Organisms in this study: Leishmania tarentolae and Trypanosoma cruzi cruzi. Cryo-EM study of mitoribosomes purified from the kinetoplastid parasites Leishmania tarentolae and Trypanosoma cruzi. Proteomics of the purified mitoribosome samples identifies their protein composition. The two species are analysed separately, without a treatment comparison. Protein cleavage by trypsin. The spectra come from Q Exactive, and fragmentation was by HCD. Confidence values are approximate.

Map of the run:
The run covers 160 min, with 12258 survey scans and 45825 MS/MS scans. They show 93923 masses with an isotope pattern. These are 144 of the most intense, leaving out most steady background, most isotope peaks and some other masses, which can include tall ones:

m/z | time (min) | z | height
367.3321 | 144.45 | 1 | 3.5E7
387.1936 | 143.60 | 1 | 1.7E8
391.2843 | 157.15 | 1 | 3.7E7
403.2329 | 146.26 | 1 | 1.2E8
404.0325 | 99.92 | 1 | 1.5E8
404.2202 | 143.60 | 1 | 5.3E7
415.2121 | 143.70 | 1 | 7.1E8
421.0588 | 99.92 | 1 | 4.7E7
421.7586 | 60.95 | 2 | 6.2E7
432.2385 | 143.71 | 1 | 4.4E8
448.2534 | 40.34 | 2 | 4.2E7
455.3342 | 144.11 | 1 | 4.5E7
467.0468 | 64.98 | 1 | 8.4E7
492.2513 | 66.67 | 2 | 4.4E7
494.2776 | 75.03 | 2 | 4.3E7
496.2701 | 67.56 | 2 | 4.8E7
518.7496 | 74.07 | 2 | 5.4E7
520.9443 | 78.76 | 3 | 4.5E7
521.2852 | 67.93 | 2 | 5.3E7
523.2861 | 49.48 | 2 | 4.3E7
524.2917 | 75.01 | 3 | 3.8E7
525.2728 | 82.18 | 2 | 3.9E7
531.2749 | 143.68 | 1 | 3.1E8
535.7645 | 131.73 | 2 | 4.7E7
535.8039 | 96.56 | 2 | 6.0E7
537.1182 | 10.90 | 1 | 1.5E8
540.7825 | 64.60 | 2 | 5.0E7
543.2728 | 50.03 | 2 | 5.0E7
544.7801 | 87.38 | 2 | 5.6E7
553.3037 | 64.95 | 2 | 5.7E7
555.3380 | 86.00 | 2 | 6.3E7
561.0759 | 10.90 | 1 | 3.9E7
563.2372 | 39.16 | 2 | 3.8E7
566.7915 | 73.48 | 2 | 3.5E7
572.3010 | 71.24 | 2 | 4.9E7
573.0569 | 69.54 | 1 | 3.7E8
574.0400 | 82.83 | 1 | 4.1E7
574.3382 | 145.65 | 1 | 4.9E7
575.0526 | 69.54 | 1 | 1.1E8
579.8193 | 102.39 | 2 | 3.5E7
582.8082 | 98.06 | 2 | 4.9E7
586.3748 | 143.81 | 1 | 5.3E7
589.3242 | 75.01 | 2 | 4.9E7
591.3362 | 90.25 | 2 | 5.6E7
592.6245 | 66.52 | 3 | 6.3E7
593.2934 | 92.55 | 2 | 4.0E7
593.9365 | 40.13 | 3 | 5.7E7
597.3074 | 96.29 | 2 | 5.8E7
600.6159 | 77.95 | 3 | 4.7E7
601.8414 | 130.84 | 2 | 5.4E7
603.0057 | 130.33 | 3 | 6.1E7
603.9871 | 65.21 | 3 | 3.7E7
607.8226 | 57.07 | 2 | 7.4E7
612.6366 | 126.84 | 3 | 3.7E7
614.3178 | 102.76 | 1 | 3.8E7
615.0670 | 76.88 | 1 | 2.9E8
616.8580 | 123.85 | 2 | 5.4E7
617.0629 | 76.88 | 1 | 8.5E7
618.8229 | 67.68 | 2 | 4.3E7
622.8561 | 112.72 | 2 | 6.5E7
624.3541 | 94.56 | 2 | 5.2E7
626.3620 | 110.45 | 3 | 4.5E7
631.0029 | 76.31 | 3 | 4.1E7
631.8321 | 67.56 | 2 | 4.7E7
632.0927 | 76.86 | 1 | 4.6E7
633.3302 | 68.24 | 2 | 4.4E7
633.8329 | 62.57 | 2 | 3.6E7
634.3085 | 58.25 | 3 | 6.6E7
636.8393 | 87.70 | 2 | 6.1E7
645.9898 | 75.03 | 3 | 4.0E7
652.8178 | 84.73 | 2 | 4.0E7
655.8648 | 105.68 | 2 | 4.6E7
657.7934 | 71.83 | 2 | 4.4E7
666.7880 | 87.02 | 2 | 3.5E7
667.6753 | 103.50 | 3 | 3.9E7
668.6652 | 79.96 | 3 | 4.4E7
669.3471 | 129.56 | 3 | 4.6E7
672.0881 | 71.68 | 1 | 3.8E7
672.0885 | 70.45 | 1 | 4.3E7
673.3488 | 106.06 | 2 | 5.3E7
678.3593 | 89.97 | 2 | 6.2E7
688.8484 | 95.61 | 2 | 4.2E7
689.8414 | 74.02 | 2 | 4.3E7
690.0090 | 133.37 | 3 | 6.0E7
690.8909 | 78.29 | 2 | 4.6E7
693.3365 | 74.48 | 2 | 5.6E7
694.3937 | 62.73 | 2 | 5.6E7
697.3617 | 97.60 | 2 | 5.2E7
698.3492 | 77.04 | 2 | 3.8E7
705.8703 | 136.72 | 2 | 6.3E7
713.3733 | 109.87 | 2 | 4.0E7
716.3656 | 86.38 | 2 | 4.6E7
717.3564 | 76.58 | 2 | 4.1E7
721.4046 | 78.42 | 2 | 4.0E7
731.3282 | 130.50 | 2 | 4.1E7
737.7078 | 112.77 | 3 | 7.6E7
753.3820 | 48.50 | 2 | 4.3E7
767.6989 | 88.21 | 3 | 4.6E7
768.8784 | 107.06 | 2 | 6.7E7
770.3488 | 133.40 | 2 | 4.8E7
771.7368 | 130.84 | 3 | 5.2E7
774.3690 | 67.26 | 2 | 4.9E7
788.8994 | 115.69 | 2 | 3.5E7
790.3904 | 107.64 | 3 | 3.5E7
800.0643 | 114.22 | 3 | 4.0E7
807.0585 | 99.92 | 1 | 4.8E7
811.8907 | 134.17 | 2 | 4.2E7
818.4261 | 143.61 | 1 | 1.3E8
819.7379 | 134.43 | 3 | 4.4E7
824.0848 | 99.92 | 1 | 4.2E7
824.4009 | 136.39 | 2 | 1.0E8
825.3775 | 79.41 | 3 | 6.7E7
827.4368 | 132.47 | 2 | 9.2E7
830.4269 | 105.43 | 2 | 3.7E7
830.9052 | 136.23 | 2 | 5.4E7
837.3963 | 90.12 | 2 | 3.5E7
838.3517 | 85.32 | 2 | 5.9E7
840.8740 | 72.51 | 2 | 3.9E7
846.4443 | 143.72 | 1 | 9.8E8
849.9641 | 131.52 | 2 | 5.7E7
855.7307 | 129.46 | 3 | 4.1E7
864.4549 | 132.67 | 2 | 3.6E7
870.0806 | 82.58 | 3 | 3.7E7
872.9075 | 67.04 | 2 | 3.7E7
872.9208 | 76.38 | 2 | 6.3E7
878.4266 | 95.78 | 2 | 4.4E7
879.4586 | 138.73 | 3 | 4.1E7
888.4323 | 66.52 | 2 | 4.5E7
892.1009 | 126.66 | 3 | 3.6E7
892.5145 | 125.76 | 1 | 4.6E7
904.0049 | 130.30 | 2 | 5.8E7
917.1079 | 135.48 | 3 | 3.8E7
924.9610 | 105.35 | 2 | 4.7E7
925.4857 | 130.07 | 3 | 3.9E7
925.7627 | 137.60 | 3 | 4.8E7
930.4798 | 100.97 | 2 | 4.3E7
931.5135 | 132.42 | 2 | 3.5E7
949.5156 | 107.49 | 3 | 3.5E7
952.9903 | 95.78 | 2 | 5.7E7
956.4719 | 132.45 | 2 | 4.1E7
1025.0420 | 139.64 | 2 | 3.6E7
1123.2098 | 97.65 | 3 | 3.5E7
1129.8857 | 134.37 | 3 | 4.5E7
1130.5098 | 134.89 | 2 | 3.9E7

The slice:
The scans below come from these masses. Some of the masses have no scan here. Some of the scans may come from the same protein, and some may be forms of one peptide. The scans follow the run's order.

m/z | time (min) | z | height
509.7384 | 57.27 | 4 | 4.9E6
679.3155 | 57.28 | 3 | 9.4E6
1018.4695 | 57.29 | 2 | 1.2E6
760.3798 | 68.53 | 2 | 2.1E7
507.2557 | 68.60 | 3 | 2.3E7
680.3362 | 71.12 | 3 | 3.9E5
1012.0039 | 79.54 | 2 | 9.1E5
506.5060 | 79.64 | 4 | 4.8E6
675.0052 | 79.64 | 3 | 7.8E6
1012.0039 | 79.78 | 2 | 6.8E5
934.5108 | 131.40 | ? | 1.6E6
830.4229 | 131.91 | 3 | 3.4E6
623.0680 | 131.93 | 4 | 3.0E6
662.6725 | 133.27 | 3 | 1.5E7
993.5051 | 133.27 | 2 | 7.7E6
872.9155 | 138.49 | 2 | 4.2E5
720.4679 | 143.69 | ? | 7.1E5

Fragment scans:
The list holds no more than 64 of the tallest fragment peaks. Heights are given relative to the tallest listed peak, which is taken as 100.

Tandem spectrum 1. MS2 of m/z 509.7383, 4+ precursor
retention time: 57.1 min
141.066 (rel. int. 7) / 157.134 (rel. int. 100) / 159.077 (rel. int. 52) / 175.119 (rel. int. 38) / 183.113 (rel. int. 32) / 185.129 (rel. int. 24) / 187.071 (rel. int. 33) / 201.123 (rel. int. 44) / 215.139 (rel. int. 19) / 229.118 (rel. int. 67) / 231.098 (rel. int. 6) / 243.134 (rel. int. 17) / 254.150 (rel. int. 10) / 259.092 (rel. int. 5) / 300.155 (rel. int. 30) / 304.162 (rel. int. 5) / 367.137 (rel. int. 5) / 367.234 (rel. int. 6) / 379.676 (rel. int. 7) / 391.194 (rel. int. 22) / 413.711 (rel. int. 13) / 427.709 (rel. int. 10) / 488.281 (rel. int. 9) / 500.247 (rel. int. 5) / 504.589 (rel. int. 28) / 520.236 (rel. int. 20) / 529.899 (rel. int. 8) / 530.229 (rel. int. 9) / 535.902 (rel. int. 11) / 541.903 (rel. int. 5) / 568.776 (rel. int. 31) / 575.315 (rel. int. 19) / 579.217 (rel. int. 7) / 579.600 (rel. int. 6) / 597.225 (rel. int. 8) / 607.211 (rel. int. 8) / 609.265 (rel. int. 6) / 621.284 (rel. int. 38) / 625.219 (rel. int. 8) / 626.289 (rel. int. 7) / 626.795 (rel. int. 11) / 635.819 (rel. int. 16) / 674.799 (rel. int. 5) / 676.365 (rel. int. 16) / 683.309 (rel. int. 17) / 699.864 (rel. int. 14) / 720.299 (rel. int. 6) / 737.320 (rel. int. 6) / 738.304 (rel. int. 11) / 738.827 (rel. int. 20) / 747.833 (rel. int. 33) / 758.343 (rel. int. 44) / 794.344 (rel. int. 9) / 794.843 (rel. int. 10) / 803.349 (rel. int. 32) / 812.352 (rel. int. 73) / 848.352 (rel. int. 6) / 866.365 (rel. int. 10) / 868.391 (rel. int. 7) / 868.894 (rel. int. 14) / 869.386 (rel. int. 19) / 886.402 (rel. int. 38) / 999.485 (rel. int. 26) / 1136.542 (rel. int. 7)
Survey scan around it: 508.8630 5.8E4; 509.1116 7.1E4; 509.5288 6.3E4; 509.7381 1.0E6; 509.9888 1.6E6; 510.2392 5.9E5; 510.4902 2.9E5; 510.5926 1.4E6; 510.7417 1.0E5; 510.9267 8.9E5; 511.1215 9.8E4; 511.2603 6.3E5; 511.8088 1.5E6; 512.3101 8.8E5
Peaks accounted for: 175.119: y1; 304.162: y2; 391.194: y3; 520.236: y4; 621.284: y5; 758.343: y6; 379.676: y6 2+; 886.402: y7; 999.485: y8; 500.247: y8 2+; 1136.542: y9; 568.776: y9 2+; 626.289: y10 2+; 683.309: y11 2+; 747.833: y12 2+; 812.352: y13 2+; 541.903: y13 3+; 868.894: y14 2+; 579.600: y14 3+; 229.118: b2; 300.155: b3; 868.391: y7-H2O; 674.799: y11-NH3 2+; 738.827: y12-H2O 2+; 803.349: y13-H2O 2+; 201.123: a2; 157.134: internal-AI-CO; 159.077: internal-DA-CO; 185.129: internal-AI; 187.071: internal-DA; 215.139: internal-IE-CO; 231.098: internal-TE; 243.134: internal-IE; 259.092: internal-EE; 367.137: internal-NDH
Best match: IDAIEENDHLQHTESER, 99%
Protein: Ubiquitin-like domain-containing protein (LtaPh_2522800, A0A640KJV3)

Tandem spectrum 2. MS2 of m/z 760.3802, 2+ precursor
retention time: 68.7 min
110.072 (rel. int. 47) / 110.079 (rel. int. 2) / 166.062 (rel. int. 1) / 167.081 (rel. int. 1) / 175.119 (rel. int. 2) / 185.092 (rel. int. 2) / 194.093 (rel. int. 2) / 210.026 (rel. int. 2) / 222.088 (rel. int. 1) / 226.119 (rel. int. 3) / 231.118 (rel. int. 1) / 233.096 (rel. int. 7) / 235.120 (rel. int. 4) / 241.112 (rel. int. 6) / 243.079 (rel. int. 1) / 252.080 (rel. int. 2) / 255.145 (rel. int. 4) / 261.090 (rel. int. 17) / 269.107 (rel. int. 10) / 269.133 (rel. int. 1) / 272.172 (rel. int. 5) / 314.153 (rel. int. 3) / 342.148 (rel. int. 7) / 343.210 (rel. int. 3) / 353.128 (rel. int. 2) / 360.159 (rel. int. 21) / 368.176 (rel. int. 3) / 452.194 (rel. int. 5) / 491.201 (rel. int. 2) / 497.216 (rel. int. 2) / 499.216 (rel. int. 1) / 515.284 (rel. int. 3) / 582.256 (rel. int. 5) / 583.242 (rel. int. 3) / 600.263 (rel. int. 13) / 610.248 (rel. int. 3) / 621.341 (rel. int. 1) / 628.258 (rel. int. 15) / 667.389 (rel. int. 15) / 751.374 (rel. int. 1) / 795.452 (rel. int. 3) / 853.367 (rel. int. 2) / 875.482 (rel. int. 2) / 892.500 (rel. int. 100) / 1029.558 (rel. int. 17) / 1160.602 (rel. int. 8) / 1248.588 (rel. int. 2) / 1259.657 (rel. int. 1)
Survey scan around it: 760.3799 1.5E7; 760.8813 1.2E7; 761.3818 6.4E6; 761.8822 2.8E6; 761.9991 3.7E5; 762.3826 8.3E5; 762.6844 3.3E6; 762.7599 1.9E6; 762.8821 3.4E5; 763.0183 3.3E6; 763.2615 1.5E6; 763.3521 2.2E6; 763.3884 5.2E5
Peaks accounted for: 175.119: y1; 272.172: y2; 343.210: y3; 667.389: y6; 795.452: y7; 892.500: y8; 1029.558: y9; 515.284: y9 2+; 1160.602: y10; 261.090: b2; 360.159: b3; 491.201: b4; 628.258: b5; 853.367: b7; 1248.588: b11; 255.145: y2-NH3; 875.482: y8-NH3; 243.079: b2-H2O; 342.148: b3-H2O; 610.248: b5-H2O; 233.096: a2; 600.263: a5; 751.374: prec-H2O 2+; 226.119: internal-PQ; 231.118: internal-MV; 235.120: internal-HP; 241.112: internal-MH-CO; 269.107: internal-MH; 368.176: internal-VMH; 499.216: internal-MVMH; 110.072: immonium H
Best match: EMVMHPQPNLAPR, 99%
Protein: Ubiquitin-like domain-containing protein (LtaPh_2522800, A0A640KJV3)

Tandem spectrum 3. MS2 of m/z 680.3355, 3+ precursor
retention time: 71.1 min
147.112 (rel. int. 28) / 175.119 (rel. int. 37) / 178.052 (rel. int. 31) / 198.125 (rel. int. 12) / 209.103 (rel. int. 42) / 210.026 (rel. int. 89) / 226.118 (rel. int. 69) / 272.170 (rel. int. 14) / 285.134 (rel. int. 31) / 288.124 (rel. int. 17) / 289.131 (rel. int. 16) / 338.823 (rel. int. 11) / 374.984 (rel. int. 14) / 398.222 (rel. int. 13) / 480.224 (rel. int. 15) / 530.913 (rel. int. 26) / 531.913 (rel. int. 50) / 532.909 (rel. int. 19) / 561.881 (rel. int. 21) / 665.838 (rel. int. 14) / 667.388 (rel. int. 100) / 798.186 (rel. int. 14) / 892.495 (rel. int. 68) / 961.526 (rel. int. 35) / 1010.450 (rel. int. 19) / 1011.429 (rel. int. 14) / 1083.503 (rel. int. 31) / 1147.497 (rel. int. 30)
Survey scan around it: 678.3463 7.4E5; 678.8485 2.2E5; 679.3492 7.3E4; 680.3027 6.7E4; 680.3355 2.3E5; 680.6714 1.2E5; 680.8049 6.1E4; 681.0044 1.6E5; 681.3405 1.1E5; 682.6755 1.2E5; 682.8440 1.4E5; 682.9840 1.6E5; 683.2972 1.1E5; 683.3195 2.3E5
Relative to scan 2, the neutral mass is about 519.24 Da heavier. Recurring here: that scan's y1, y2, y6 and y8. Shifted by that mass: scan 2's b4 to 1010.450 (b8 here), b5 to 1147.497 (b9 here).
Peaks accounted for: 175.119: y1; 272.170: y2; 667.388: y6; 398.222: y7 2+; 892.495: y8; 1010.450: b8; 1147.497: b9; 1083.503: b9-CH4SO
Best match: SPYREM(+15.99)VMHPQPNLAPR, 55%; SPYREMVM(+15.99)HPQPNLAPR, 30%
The doubt is over which residue is modified.
Protein: Ubiquitin-like domain-containing protein (LtaPh_2522800, A0A640KJV3)

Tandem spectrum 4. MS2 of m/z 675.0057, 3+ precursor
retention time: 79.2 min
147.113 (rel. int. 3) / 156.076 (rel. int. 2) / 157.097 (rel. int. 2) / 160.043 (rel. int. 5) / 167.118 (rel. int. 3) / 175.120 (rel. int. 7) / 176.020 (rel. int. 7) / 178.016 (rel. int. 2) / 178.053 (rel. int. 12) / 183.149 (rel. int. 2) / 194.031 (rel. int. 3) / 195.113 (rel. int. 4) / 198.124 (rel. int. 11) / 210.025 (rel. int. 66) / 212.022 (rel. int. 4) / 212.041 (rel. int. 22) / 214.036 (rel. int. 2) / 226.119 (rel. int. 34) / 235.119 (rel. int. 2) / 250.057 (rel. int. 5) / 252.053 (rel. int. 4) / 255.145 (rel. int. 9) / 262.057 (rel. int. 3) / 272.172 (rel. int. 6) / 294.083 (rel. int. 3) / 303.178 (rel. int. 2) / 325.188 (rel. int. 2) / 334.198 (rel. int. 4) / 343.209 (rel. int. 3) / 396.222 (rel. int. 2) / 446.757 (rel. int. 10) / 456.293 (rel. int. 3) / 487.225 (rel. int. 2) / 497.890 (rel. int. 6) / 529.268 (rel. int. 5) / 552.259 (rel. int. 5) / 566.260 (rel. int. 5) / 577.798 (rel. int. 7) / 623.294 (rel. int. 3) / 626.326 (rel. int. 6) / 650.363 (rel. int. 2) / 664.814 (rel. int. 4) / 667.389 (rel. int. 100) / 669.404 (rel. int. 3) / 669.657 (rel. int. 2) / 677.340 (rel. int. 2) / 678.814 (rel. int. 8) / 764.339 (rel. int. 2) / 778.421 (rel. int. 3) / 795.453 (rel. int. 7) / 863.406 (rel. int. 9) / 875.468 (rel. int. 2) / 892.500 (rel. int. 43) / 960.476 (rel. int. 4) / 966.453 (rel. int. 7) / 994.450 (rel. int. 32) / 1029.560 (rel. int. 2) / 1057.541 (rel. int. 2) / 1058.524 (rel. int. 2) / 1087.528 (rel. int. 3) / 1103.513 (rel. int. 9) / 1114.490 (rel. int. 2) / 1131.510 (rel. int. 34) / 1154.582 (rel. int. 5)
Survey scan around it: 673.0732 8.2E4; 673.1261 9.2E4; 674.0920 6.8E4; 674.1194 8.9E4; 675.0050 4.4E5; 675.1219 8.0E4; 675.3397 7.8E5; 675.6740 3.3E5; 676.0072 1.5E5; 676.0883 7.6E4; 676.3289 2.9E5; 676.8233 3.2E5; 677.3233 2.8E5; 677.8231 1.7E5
Relative to scan 2, this peptide measures about 503.25 Da heavier. Recurring here: that scan's y1, y2, y3, y6, y7, y8 and y9. Shifted by that mass: that scan's b2 to 764.339 (b6 here), b3 to 863.406 (b7 here), b4 to 994.450 (b8 here), b5 to 1131.510 (b9 here).
Peaks accounted for: 175.120: y1; 272.172: y2; 343.209: y3; 456.293: y4; 667.389: y6; 334.198: y6 2+; 795.453: y7; 892.500: y8; 446.757: y8 2+; 1029.560: y9; 764.339: b6; 863.406: b7; 994.450: b8; 1131.510: b9; 566.260: b9 2+; 678.814: b11 2+; 255.145: y2-NH3; 650.363: y6-NH3; 778.421: y7-NH3; 875.468: y8-NH3; 487.225: b4-NH3; 1114.490: b9-NH3; 157.097: a2; 966.453: a8; 1103.513: a9; 198.124: internal-PQ-CO; 226.119: internal-PQ; 235.119: internal-HP; 325.188: internal-PNL; 396.222: internal-PNLA
Best match: SPYREMVMHPQPNLAPR, 99%
Protein: Ubiquitin-like domain-containing protein (LtaPh_2522800, A0A640KJV3)

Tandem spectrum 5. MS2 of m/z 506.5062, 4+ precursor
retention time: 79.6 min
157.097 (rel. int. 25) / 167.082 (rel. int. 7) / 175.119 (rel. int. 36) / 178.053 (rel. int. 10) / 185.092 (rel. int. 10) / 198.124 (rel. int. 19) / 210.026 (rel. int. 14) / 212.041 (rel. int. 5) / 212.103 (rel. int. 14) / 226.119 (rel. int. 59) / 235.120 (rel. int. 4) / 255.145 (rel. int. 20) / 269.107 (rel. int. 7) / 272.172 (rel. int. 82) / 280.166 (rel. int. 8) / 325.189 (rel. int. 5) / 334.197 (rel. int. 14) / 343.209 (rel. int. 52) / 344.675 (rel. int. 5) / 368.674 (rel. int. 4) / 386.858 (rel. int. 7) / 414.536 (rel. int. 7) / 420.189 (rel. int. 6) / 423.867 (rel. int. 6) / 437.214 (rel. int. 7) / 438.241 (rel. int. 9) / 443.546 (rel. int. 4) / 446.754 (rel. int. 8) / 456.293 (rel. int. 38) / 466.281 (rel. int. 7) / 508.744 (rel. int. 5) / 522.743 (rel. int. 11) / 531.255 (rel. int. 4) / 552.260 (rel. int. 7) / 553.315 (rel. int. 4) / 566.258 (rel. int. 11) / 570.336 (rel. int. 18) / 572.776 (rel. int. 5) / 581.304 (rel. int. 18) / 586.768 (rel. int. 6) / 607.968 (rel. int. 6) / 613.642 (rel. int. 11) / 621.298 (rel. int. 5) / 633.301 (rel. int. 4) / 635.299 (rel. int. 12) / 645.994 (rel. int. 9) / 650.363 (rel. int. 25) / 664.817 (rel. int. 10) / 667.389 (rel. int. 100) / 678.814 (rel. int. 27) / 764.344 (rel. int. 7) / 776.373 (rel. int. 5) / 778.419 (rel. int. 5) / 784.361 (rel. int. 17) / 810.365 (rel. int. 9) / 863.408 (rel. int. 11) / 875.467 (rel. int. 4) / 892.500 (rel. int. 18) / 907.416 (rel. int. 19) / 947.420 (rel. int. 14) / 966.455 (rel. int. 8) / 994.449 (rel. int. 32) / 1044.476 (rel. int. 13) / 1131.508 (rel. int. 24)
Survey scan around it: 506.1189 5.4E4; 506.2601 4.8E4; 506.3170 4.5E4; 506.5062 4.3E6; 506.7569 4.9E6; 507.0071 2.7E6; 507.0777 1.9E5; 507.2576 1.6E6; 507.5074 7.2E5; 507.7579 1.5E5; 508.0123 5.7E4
The same neutral mass as scan 4, in a different charge state and at about the same time. Shared peaks include scan 4's y1, y2, y3, y4, y6, y6 2+, y8 and y8 2+.
Peaks accounted for: 175.119: y1; 272.172: y2; 343.209: y3; 456.293: y4; 570.336: y5; 667.389: y6; 334.197: y6 2+; 892.500: y8; 446.754: y8 2+; 613.642: y15 3+; 645.994: y16 3+; 185.092: b2; 633.301: b5; 764.344: b6; 863.408: b7; 994.449: b8; 1131.508: b9; 566.258: b9 2+; 678.814: b11 2+; 784.361: b13 2+; 255.145: y2-NH3; 553.315: y5-NH3; 650.363: y6-NH3; 778.419: y7-NH3; 875.467: y8-NH3; 438.241: y8-NH3 2+; 167.082: b2-H2O; 157.097: a2; 966.455: a8; 198.124: internal-PQ-CO; 212.103: internal-PN; 226.119: internal-PQ; 235.120: internal-HP; 269.107: internal-MH; 325.189: internal-PNL; 437.214: internal-PQPN; 776.373: internal-PYREMV
Best match: SPYREMVMHPQPNLAPR, 99%
Protein: Ubiquitin-like domain-containing protein (LtaPh_2522800, A0A640KJV3)

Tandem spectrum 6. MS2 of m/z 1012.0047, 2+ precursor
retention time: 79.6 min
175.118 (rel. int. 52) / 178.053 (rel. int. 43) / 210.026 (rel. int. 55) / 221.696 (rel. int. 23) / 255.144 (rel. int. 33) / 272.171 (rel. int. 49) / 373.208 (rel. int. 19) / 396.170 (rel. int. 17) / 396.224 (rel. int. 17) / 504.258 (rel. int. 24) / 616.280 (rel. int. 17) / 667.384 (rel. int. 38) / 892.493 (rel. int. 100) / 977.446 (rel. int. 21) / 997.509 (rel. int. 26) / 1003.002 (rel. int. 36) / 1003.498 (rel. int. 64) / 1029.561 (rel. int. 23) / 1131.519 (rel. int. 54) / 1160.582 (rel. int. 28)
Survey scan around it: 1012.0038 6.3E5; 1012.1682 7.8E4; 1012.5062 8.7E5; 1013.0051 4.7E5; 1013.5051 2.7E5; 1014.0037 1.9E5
Same neutral mass as scan 4, in a different charge state and at about the same time. Shared peaks include scan 4's b9, y1, y2, y6, y8 and y9.
Peaks accounted for: 175.118: y1; 272.171: y2; 667.384: y6; 892.493: y8; 1029.561: y9; 1160.582: y10; 504.258: b4; 1131.519: b9; 255.144: y2-NH3; 616.280: b5-NH3; 1003.002: prec-H2O 2+; 1003.498: prec-NH3 2+; 396.224: internal-PNLA
Best match: SPYREMVMHPQPNLAPR, 90%
Protein: Ubiquitin-like domain-containing protein (LtaPh_2522800, A0A640KJV3)

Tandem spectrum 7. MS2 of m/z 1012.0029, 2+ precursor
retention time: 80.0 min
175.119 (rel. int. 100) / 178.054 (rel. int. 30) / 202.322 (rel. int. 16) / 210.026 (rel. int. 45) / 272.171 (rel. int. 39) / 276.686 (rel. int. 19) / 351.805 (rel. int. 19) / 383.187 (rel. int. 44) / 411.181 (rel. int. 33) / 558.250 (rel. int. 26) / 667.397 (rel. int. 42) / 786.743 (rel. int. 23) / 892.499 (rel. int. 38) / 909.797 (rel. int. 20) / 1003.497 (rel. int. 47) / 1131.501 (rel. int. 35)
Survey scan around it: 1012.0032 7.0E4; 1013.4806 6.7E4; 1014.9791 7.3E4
Same precursor as scan 6 and at about the same time. Shared peaks include scan 6's b9, y1, y2, y6 and y8.
Peaks accounted for: 175.119: y1; 272.171: y2; 667.397: y6; 892.499: y8; 1131.501: b9; 1003.497: prec-NH3 2+
Best match: SPYREMVMHPQPNLAPR, 90%
Protein: Ubiquitin-like domain-containing protein (LtaPh_2522800, A0A640KJV3)

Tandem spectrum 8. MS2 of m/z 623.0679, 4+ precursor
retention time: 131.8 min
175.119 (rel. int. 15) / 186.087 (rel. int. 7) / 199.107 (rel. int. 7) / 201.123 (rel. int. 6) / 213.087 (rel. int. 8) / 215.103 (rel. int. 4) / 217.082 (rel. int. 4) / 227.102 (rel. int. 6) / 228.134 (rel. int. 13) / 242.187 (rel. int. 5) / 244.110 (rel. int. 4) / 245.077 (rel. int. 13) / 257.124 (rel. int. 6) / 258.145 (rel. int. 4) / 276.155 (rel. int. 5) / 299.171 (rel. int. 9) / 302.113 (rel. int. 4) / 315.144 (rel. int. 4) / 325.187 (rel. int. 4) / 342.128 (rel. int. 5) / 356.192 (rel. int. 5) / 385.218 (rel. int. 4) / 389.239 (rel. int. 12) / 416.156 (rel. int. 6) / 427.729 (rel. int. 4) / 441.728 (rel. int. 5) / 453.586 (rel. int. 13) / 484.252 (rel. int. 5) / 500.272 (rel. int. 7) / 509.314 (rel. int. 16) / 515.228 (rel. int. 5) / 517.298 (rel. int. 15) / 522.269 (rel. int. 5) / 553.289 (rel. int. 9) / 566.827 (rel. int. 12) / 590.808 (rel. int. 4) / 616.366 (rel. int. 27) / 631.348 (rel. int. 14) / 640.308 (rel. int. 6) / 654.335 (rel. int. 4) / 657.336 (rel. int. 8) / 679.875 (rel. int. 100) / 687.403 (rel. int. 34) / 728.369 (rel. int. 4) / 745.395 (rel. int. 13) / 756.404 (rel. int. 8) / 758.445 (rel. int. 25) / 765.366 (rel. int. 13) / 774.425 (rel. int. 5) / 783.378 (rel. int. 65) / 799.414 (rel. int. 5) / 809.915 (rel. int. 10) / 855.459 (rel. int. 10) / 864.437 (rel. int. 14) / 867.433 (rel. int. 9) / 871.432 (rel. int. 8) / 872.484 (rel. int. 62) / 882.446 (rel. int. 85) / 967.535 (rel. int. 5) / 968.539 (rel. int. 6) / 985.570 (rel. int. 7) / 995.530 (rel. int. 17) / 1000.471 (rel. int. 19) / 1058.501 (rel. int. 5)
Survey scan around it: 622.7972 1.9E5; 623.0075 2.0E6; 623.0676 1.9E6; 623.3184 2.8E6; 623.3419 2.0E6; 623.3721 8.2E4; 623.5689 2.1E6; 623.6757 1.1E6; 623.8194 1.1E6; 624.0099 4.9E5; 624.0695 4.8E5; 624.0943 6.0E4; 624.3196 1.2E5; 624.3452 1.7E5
Peaks accounted for: 175.119: y1; 522.269: y4; 509.314: y8 2+; 566.827: y9 2+; 631.348: y10 2+; 679.875: y11 2+; 453.586: y11 3+; 745.395: y12 2+; 809.915: y13 2+; 867.433: y14 2+; 242.187: b2; 657.336: b5; 756.404: b6; 871.432: b7; 1000.471: b8; 774.425: y6-NH3; 640.308: b5-NH3; 342.128: internal-PED; 416.156: internal-DWN; 515.228: internal-DWNV
Best match: LKDWNVDEMPEDLLLRSPYR, 99%
Protein: Ubiquitin-like domain-containing protein (LtaPh_2522800, A0A640KJV3)
Probably mixed in: EVRWPDVINAAVQIEK (3+, m/z 623.01): 276.155: y2; 385.218: b3; 389.239: y3; 517.298: y4; 616.366: y5; 687.403: y6; 758.445: y7; 783.378: b6; 872.484: y8; 882.446: b7; 985.570: y9; 995.530: b8

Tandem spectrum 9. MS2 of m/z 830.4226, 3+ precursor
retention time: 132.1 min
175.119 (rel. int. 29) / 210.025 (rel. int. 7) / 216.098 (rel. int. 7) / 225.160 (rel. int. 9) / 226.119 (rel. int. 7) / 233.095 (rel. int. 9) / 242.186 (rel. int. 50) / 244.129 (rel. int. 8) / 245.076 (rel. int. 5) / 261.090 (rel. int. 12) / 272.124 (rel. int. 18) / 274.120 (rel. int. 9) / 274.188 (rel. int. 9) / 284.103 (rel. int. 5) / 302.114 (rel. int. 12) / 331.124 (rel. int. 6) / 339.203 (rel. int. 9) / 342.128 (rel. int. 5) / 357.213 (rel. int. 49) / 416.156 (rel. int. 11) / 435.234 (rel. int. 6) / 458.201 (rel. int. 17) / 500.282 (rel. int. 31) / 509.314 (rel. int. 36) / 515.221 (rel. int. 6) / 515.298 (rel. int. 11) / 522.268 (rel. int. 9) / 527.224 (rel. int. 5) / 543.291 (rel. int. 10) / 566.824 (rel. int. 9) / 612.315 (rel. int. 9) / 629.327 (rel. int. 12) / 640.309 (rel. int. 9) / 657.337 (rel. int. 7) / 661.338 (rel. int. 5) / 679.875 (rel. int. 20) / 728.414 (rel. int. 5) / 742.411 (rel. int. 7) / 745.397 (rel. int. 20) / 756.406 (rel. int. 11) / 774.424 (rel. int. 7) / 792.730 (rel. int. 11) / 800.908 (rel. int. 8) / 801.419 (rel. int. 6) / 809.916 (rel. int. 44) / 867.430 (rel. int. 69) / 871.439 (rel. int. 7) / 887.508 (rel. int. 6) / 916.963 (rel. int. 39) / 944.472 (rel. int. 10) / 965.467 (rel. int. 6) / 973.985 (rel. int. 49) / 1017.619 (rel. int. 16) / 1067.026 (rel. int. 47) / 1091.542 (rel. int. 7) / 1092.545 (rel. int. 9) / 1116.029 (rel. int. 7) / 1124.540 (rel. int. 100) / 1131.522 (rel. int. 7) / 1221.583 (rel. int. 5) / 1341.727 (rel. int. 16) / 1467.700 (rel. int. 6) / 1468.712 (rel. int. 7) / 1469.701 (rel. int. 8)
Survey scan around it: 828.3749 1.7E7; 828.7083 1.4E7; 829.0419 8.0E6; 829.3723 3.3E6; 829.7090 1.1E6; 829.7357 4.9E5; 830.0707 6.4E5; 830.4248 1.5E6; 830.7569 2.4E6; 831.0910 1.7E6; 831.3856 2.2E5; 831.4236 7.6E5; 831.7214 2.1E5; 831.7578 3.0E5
The same neutral mass as scan 8, in a different charge state and at about the same time. Recurring here: scan 8's y1, y4, y8 2+, y9 2+, y11 2+, y12 2+, y13 2+ and y14 2+.
Peaks accounted for: 175.119: y1; 435.234: y3; 522.268: y4; 1017.619: y8; 509.314: y8 2+; 566.824: y9 2+; 679.875: y11 2+; 745.397: y12 2+; 809.916: y13 2+; 867.430: y14 2+; 916.963: y15 2+; 973.985: y16 2+; 1067.026: y17 2+; 1124.540: y18 2+; 792.730: y19 3+; 242.186: b2; 357.213: b3; 543.291: b4; 657.337: b5; 756.406: b6; 871.439: b7; 1131.522: b9; 661.338: y5-NH3; 774.424: y6-NH3; 887.508: y7-NH3; 1341.727: y11-NH3; 800.908: y13-H2O 2+; 965.467: y16-NH3 2+; 1116.029: y18-NH3 2+; 225.160: b2-NH3; 339.203: b3-H2O; 640.309: b5-NH3; 515.298: a4; 233.095: internal-EM-CO; 244.129: internal-KD; 245.076: internal-DE; 261.090: internal-EM; 274.120: internal-DW-CO; 302.114: internal-DW; 342.128: internal-PED; 416.156: internal-DWN; 515.221: internal-DWNV
Best match: LKDWNVDEMPEDLLLRSPYR, 99%
Protein: Ubiquitin-like domain-containing protein (LtaPh_2522800, A0A640KJV3)

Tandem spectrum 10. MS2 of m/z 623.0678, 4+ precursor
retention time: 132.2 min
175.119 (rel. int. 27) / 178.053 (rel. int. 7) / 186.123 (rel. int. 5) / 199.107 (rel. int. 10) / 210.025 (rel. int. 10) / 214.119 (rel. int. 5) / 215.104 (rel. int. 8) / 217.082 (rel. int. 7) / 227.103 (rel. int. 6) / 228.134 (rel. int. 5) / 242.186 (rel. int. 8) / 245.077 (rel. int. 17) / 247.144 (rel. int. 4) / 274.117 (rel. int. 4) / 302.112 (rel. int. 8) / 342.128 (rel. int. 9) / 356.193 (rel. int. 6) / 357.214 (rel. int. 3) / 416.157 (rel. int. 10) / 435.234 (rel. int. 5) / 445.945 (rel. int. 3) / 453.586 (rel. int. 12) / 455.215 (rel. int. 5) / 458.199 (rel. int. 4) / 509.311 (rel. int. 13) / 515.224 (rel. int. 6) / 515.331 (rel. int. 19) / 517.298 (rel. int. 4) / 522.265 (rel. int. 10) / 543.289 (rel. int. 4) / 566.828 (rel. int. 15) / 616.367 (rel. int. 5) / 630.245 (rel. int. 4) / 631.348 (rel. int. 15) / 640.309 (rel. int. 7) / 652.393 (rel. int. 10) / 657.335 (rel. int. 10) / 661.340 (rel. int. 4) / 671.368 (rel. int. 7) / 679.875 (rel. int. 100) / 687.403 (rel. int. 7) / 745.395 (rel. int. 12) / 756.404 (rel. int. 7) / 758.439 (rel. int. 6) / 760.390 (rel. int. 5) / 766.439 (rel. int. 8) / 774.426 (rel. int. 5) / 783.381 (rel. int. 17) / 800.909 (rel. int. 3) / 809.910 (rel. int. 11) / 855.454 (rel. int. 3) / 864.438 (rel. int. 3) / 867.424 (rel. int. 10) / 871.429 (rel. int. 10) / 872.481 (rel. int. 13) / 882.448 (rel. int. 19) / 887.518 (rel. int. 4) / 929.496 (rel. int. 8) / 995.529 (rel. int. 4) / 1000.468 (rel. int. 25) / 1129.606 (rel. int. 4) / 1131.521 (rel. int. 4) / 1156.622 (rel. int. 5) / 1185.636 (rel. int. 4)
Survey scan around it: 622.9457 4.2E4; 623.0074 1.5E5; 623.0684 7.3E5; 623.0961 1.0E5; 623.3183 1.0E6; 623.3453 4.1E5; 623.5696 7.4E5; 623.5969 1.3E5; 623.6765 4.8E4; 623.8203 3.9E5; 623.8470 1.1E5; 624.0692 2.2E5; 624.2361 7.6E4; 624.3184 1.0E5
The same precursor as scan 8 and at about the same time. Shared peaks include scan 8's y8 2+, y9 2+, y10 2+, y11 2+, y11 3+, y12 2+, y13 2+ and y14 2+.
Peaks accounted for: 175.119: y1; 435.234: y3; 522.265: y4; 509.311: y8 2+; 566.828: y9 2+; 631.348: y10 2+; 679.875: y11 2+; 453.586: y11 3+; 745.395: y12 2+; 809.910: y13 2+; 867.424: y14 2+; 242.186: b2; 357.214: b3; 543.289: b4; 657.335: b5; 756.404: b6; 871.429: b7; 1000.468: b8; 1131.521: b9; 661.340: y5-NH3; 774.426: y6-NH3; 887.518: y7-NH3; 671.368: y11-NH3 2+; 800.909: y13-H2O 2+; 640.309: b5-NH3; 186.123: internal-NV-CO; 199.107: internal-PE-CO; 214.119: internal-NV; 215.104: internal-VD; 217.082: internal-DE-CO; 227.103: internal-PE; 245.077: internal-DE; 274.117: internal-DW-CO; 302.112: internal-DW; 342.128: internal-PED; 416.157: internal-DWN; 455.215: internal-PEDL; 515.224: internal-DWNV
Best match: LKDWNVDEMPEDLLLRSPYR, 99%
Protein: Ubiquitin-like domain-containing protein (LtaPh_2522800, A0A640KJV3)
Probably mixed in: EVRWPDVINAAVQIEK (3+, m/z 623.01): 517.298: y4; 616.367: y5; 687.403: y6; 758.439: y7; 783.381: b6; 872.481: y8; 882.448: b7; 995.529: b8

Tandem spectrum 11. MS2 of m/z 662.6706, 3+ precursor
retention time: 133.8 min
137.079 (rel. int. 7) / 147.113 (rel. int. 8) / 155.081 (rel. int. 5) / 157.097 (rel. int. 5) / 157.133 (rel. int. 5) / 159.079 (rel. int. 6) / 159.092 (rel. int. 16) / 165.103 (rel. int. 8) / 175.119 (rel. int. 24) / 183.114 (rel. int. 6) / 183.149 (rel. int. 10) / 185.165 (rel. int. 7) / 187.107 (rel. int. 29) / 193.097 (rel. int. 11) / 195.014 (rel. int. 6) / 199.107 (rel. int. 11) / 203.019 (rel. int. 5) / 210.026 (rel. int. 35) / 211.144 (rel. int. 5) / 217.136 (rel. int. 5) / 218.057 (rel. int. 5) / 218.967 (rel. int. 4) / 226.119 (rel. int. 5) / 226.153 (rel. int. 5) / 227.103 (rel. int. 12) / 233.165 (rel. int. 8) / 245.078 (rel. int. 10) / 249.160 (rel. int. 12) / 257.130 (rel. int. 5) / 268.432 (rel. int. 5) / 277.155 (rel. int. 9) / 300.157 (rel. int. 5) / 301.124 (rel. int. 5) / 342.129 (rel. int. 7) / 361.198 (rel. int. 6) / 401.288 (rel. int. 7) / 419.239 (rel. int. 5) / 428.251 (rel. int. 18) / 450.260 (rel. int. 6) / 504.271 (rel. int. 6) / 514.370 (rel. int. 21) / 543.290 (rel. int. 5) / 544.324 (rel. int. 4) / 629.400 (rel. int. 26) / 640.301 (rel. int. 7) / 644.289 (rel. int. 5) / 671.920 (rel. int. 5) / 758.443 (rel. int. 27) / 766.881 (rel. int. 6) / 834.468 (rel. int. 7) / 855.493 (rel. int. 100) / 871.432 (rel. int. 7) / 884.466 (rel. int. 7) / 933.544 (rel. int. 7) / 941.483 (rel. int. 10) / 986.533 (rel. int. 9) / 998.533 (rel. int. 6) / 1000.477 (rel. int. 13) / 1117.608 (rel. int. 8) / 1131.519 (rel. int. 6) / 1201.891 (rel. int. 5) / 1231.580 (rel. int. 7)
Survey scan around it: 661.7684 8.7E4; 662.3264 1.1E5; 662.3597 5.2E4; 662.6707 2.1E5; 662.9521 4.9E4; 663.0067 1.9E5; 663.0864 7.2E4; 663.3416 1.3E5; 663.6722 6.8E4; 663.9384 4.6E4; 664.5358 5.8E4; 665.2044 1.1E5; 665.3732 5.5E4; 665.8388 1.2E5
Relative to scan 10, the neutral mass is about 503.25 Da lighter. Shared peaks include that scan's b4, b7, b8, b9 and y1. Moved by the same mass, divided by the ion's charge: that scan's y11 2+ to 428.251 (y7 2+ here).
Peaks accounted for: 175.119: y1; 401.288: y3; 514.370: y4; 629.400: y5; 758.443: y6; 855.493: y7; 428.251: y7 2+; 986.533: y8; 543.290: b4; 871.432: b7; 1000.477: b8; 1131.519: b9; 199.107: internal-PE-CO; 227.103: internal-PE; 245.078: internal-DE; 342.129: internal-PED; 159.092: immonium W
Best match: LKDWNVDEMPEDLLLR, 99%
Protein: Ubiquitin-like domain-containing protein (LtaPh_2522800, A0A640KJV3)

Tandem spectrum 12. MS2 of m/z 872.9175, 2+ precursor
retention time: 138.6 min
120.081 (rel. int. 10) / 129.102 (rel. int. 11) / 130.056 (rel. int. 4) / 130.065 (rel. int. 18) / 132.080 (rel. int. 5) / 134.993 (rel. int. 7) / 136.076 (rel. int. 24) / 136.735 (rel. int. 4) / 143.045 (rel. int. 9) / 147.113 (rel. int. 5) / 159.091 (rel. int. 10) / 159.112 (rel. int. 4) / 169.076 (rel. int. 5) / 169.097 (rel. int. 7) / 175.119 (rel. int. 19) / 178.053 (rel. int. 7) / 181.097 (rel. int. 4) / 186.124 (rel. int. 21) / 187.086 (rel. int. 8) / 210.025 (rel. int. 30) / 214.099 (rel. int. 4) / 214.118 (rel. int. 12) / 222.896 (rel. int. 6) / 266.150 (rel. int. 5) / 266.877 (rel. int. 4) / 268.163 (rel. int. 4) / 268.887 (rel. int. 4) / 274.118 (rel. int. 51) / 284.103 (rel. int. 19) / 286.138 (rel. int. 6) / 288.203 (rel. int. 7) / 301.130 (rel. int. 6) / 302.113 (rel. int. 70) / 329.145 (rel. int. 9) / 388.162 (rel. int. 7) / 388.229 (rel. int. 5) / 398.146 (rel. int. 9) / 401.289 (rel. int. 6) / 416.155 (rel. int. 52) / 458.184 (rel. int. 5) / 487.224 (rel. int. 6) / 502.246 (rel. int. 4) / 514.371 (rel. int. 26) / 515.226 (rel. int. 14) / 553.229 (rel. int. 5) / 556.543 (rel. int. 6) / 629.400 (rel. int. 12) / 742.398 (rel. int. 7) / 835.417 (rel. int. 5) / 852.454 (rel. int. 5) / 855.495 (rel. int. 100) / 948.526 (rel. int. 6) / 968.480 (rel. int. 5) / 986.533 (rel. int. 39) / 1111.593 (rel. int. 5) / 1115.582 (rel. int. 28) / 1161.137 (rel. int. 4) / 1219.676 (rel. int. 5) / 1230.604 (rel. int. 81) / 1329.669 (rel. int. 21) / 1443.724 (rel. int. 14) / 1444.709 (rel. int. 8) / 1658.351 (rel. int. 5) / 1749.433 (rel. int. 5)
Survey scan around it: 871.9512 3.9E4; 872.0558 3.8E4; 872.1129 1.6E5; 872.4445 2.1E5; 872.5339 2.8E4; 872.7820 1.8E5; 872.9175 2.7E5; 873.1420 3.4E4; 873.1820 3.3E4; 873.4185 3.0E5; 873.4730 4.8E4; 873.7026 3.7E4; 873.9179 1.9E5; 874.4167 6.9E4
Against scan 11, this peptide measures about 241.17 Da lighter. Shared peaks include scan 11's y1, y3, y4, y5, y7 and y8. Moved by the same mass: that scan's b4 to 302.113 (b2 here).
Peaks accounted for: 175.119: y1; 288.203: y2; 401.289: y3; 514.371: y4; 629.400: y5; 855.495: y7; 986.533: y8; 1115.582: y9; 1230.604: y10; 1329.669: y11; 1443.724: y12; 302.113: b2; 416.155: b3; 515.226: b4; 284.103: b2-H2O; 398.146: b3-H2O; 274.118: a2; 388.162: a3; 186.124: internal-NV-CO; 214.118: internal-NV; 301.130: internal-WN; 329.145: internal-NVD; 159.091: immonium W
Best match: DWNVDEMPEDLLLR, 99%
Protein: Ubiquitin-like domain-containing protein (LtaPh_2522800, A0A640KJV3)

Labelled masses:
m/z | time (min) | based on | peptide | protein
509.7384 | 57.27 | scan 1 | IDAIEENDHLQHTESER | Ubiquitin-like domain-containing protein (A0A640KJV3)
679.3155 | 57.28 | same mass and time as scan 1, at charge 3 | IDAIEENDHLQHTESER | Ubiquitin-like domain-containing protein (A0A640KJV3)
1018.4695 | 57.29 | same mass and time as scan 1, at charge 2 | IDAIEENDHLQHTESER | Ubiquitin-like domain-containing protein (A0A640KJV3)
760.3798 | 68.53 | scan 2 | EMVMHPQPNLAPR | Ubiquitin-like domain-containing protein (A0A640KJV3)
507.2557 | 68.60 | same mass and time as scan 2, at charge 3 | EMVMHPQPNLAPR | Ubiquitin-like domain-containing protein (A0A640KJV3)
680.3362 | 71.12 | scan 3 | SPYREM(+15.99)VMHPQPNLAPR (site uncertain) | Ubiquitin-like domain-containing protein (A0A640KJV3)
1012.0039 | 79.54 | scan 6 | SPYREMVMHPQPNLAPR | Ubiquitin-like domain-containing protein (A0A640KJV3)
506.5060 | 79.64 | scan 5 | SPYREMVMHPQPNLAPR | Ubiquitin-like domain-containing protein (A0A640KJV3)
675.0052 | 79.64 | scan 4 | SPYREMVMHPQPNLAPR | Ubiquitin-like domain-containing protein (A0A640KJV3)
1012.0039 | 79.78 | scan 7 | SPYREMVMHPQPNLAPR | Ubiquitin-like domain-containing protein (A0A640KJV3)
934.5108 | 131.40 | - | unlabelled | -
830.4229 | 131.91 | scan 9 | LKDWNVDEMPEDLLLRSPYR | Ubiquitin-like domain-containing protein (A0A640KJV3)
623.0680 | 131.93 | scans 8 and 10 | LKDWNVDEMPEDLLLRSPYR | Ubiquitin-like domain-containing protein (A0A640KJV3)
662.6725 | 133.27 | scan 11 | LKDWNVDEMPEDLLLR | Ubiquitin-like domain-containing protein (A0A640KJV3)
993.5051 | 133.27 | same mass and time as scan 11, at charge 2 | LKDWNVDEMPEDLLLR | Ubiquitin-like domain-containing protein (A0A640KJV3)
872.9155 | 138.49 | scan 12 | DWNVDEMPEDLLLR | Ubiquitin-like domain-containing protein (A0A640KJV3)
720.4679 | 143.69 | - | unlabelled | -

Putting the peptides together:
- Scans 1, 2, 3, 4, 5, 6, 7, 8, 9, 10, 11 and 12: 6 peptides of Ubiquitin-like domain-containing protein (LtaPh_2522800, A0A640KJV3). These scans cover residues 166-215 of its 236 residues.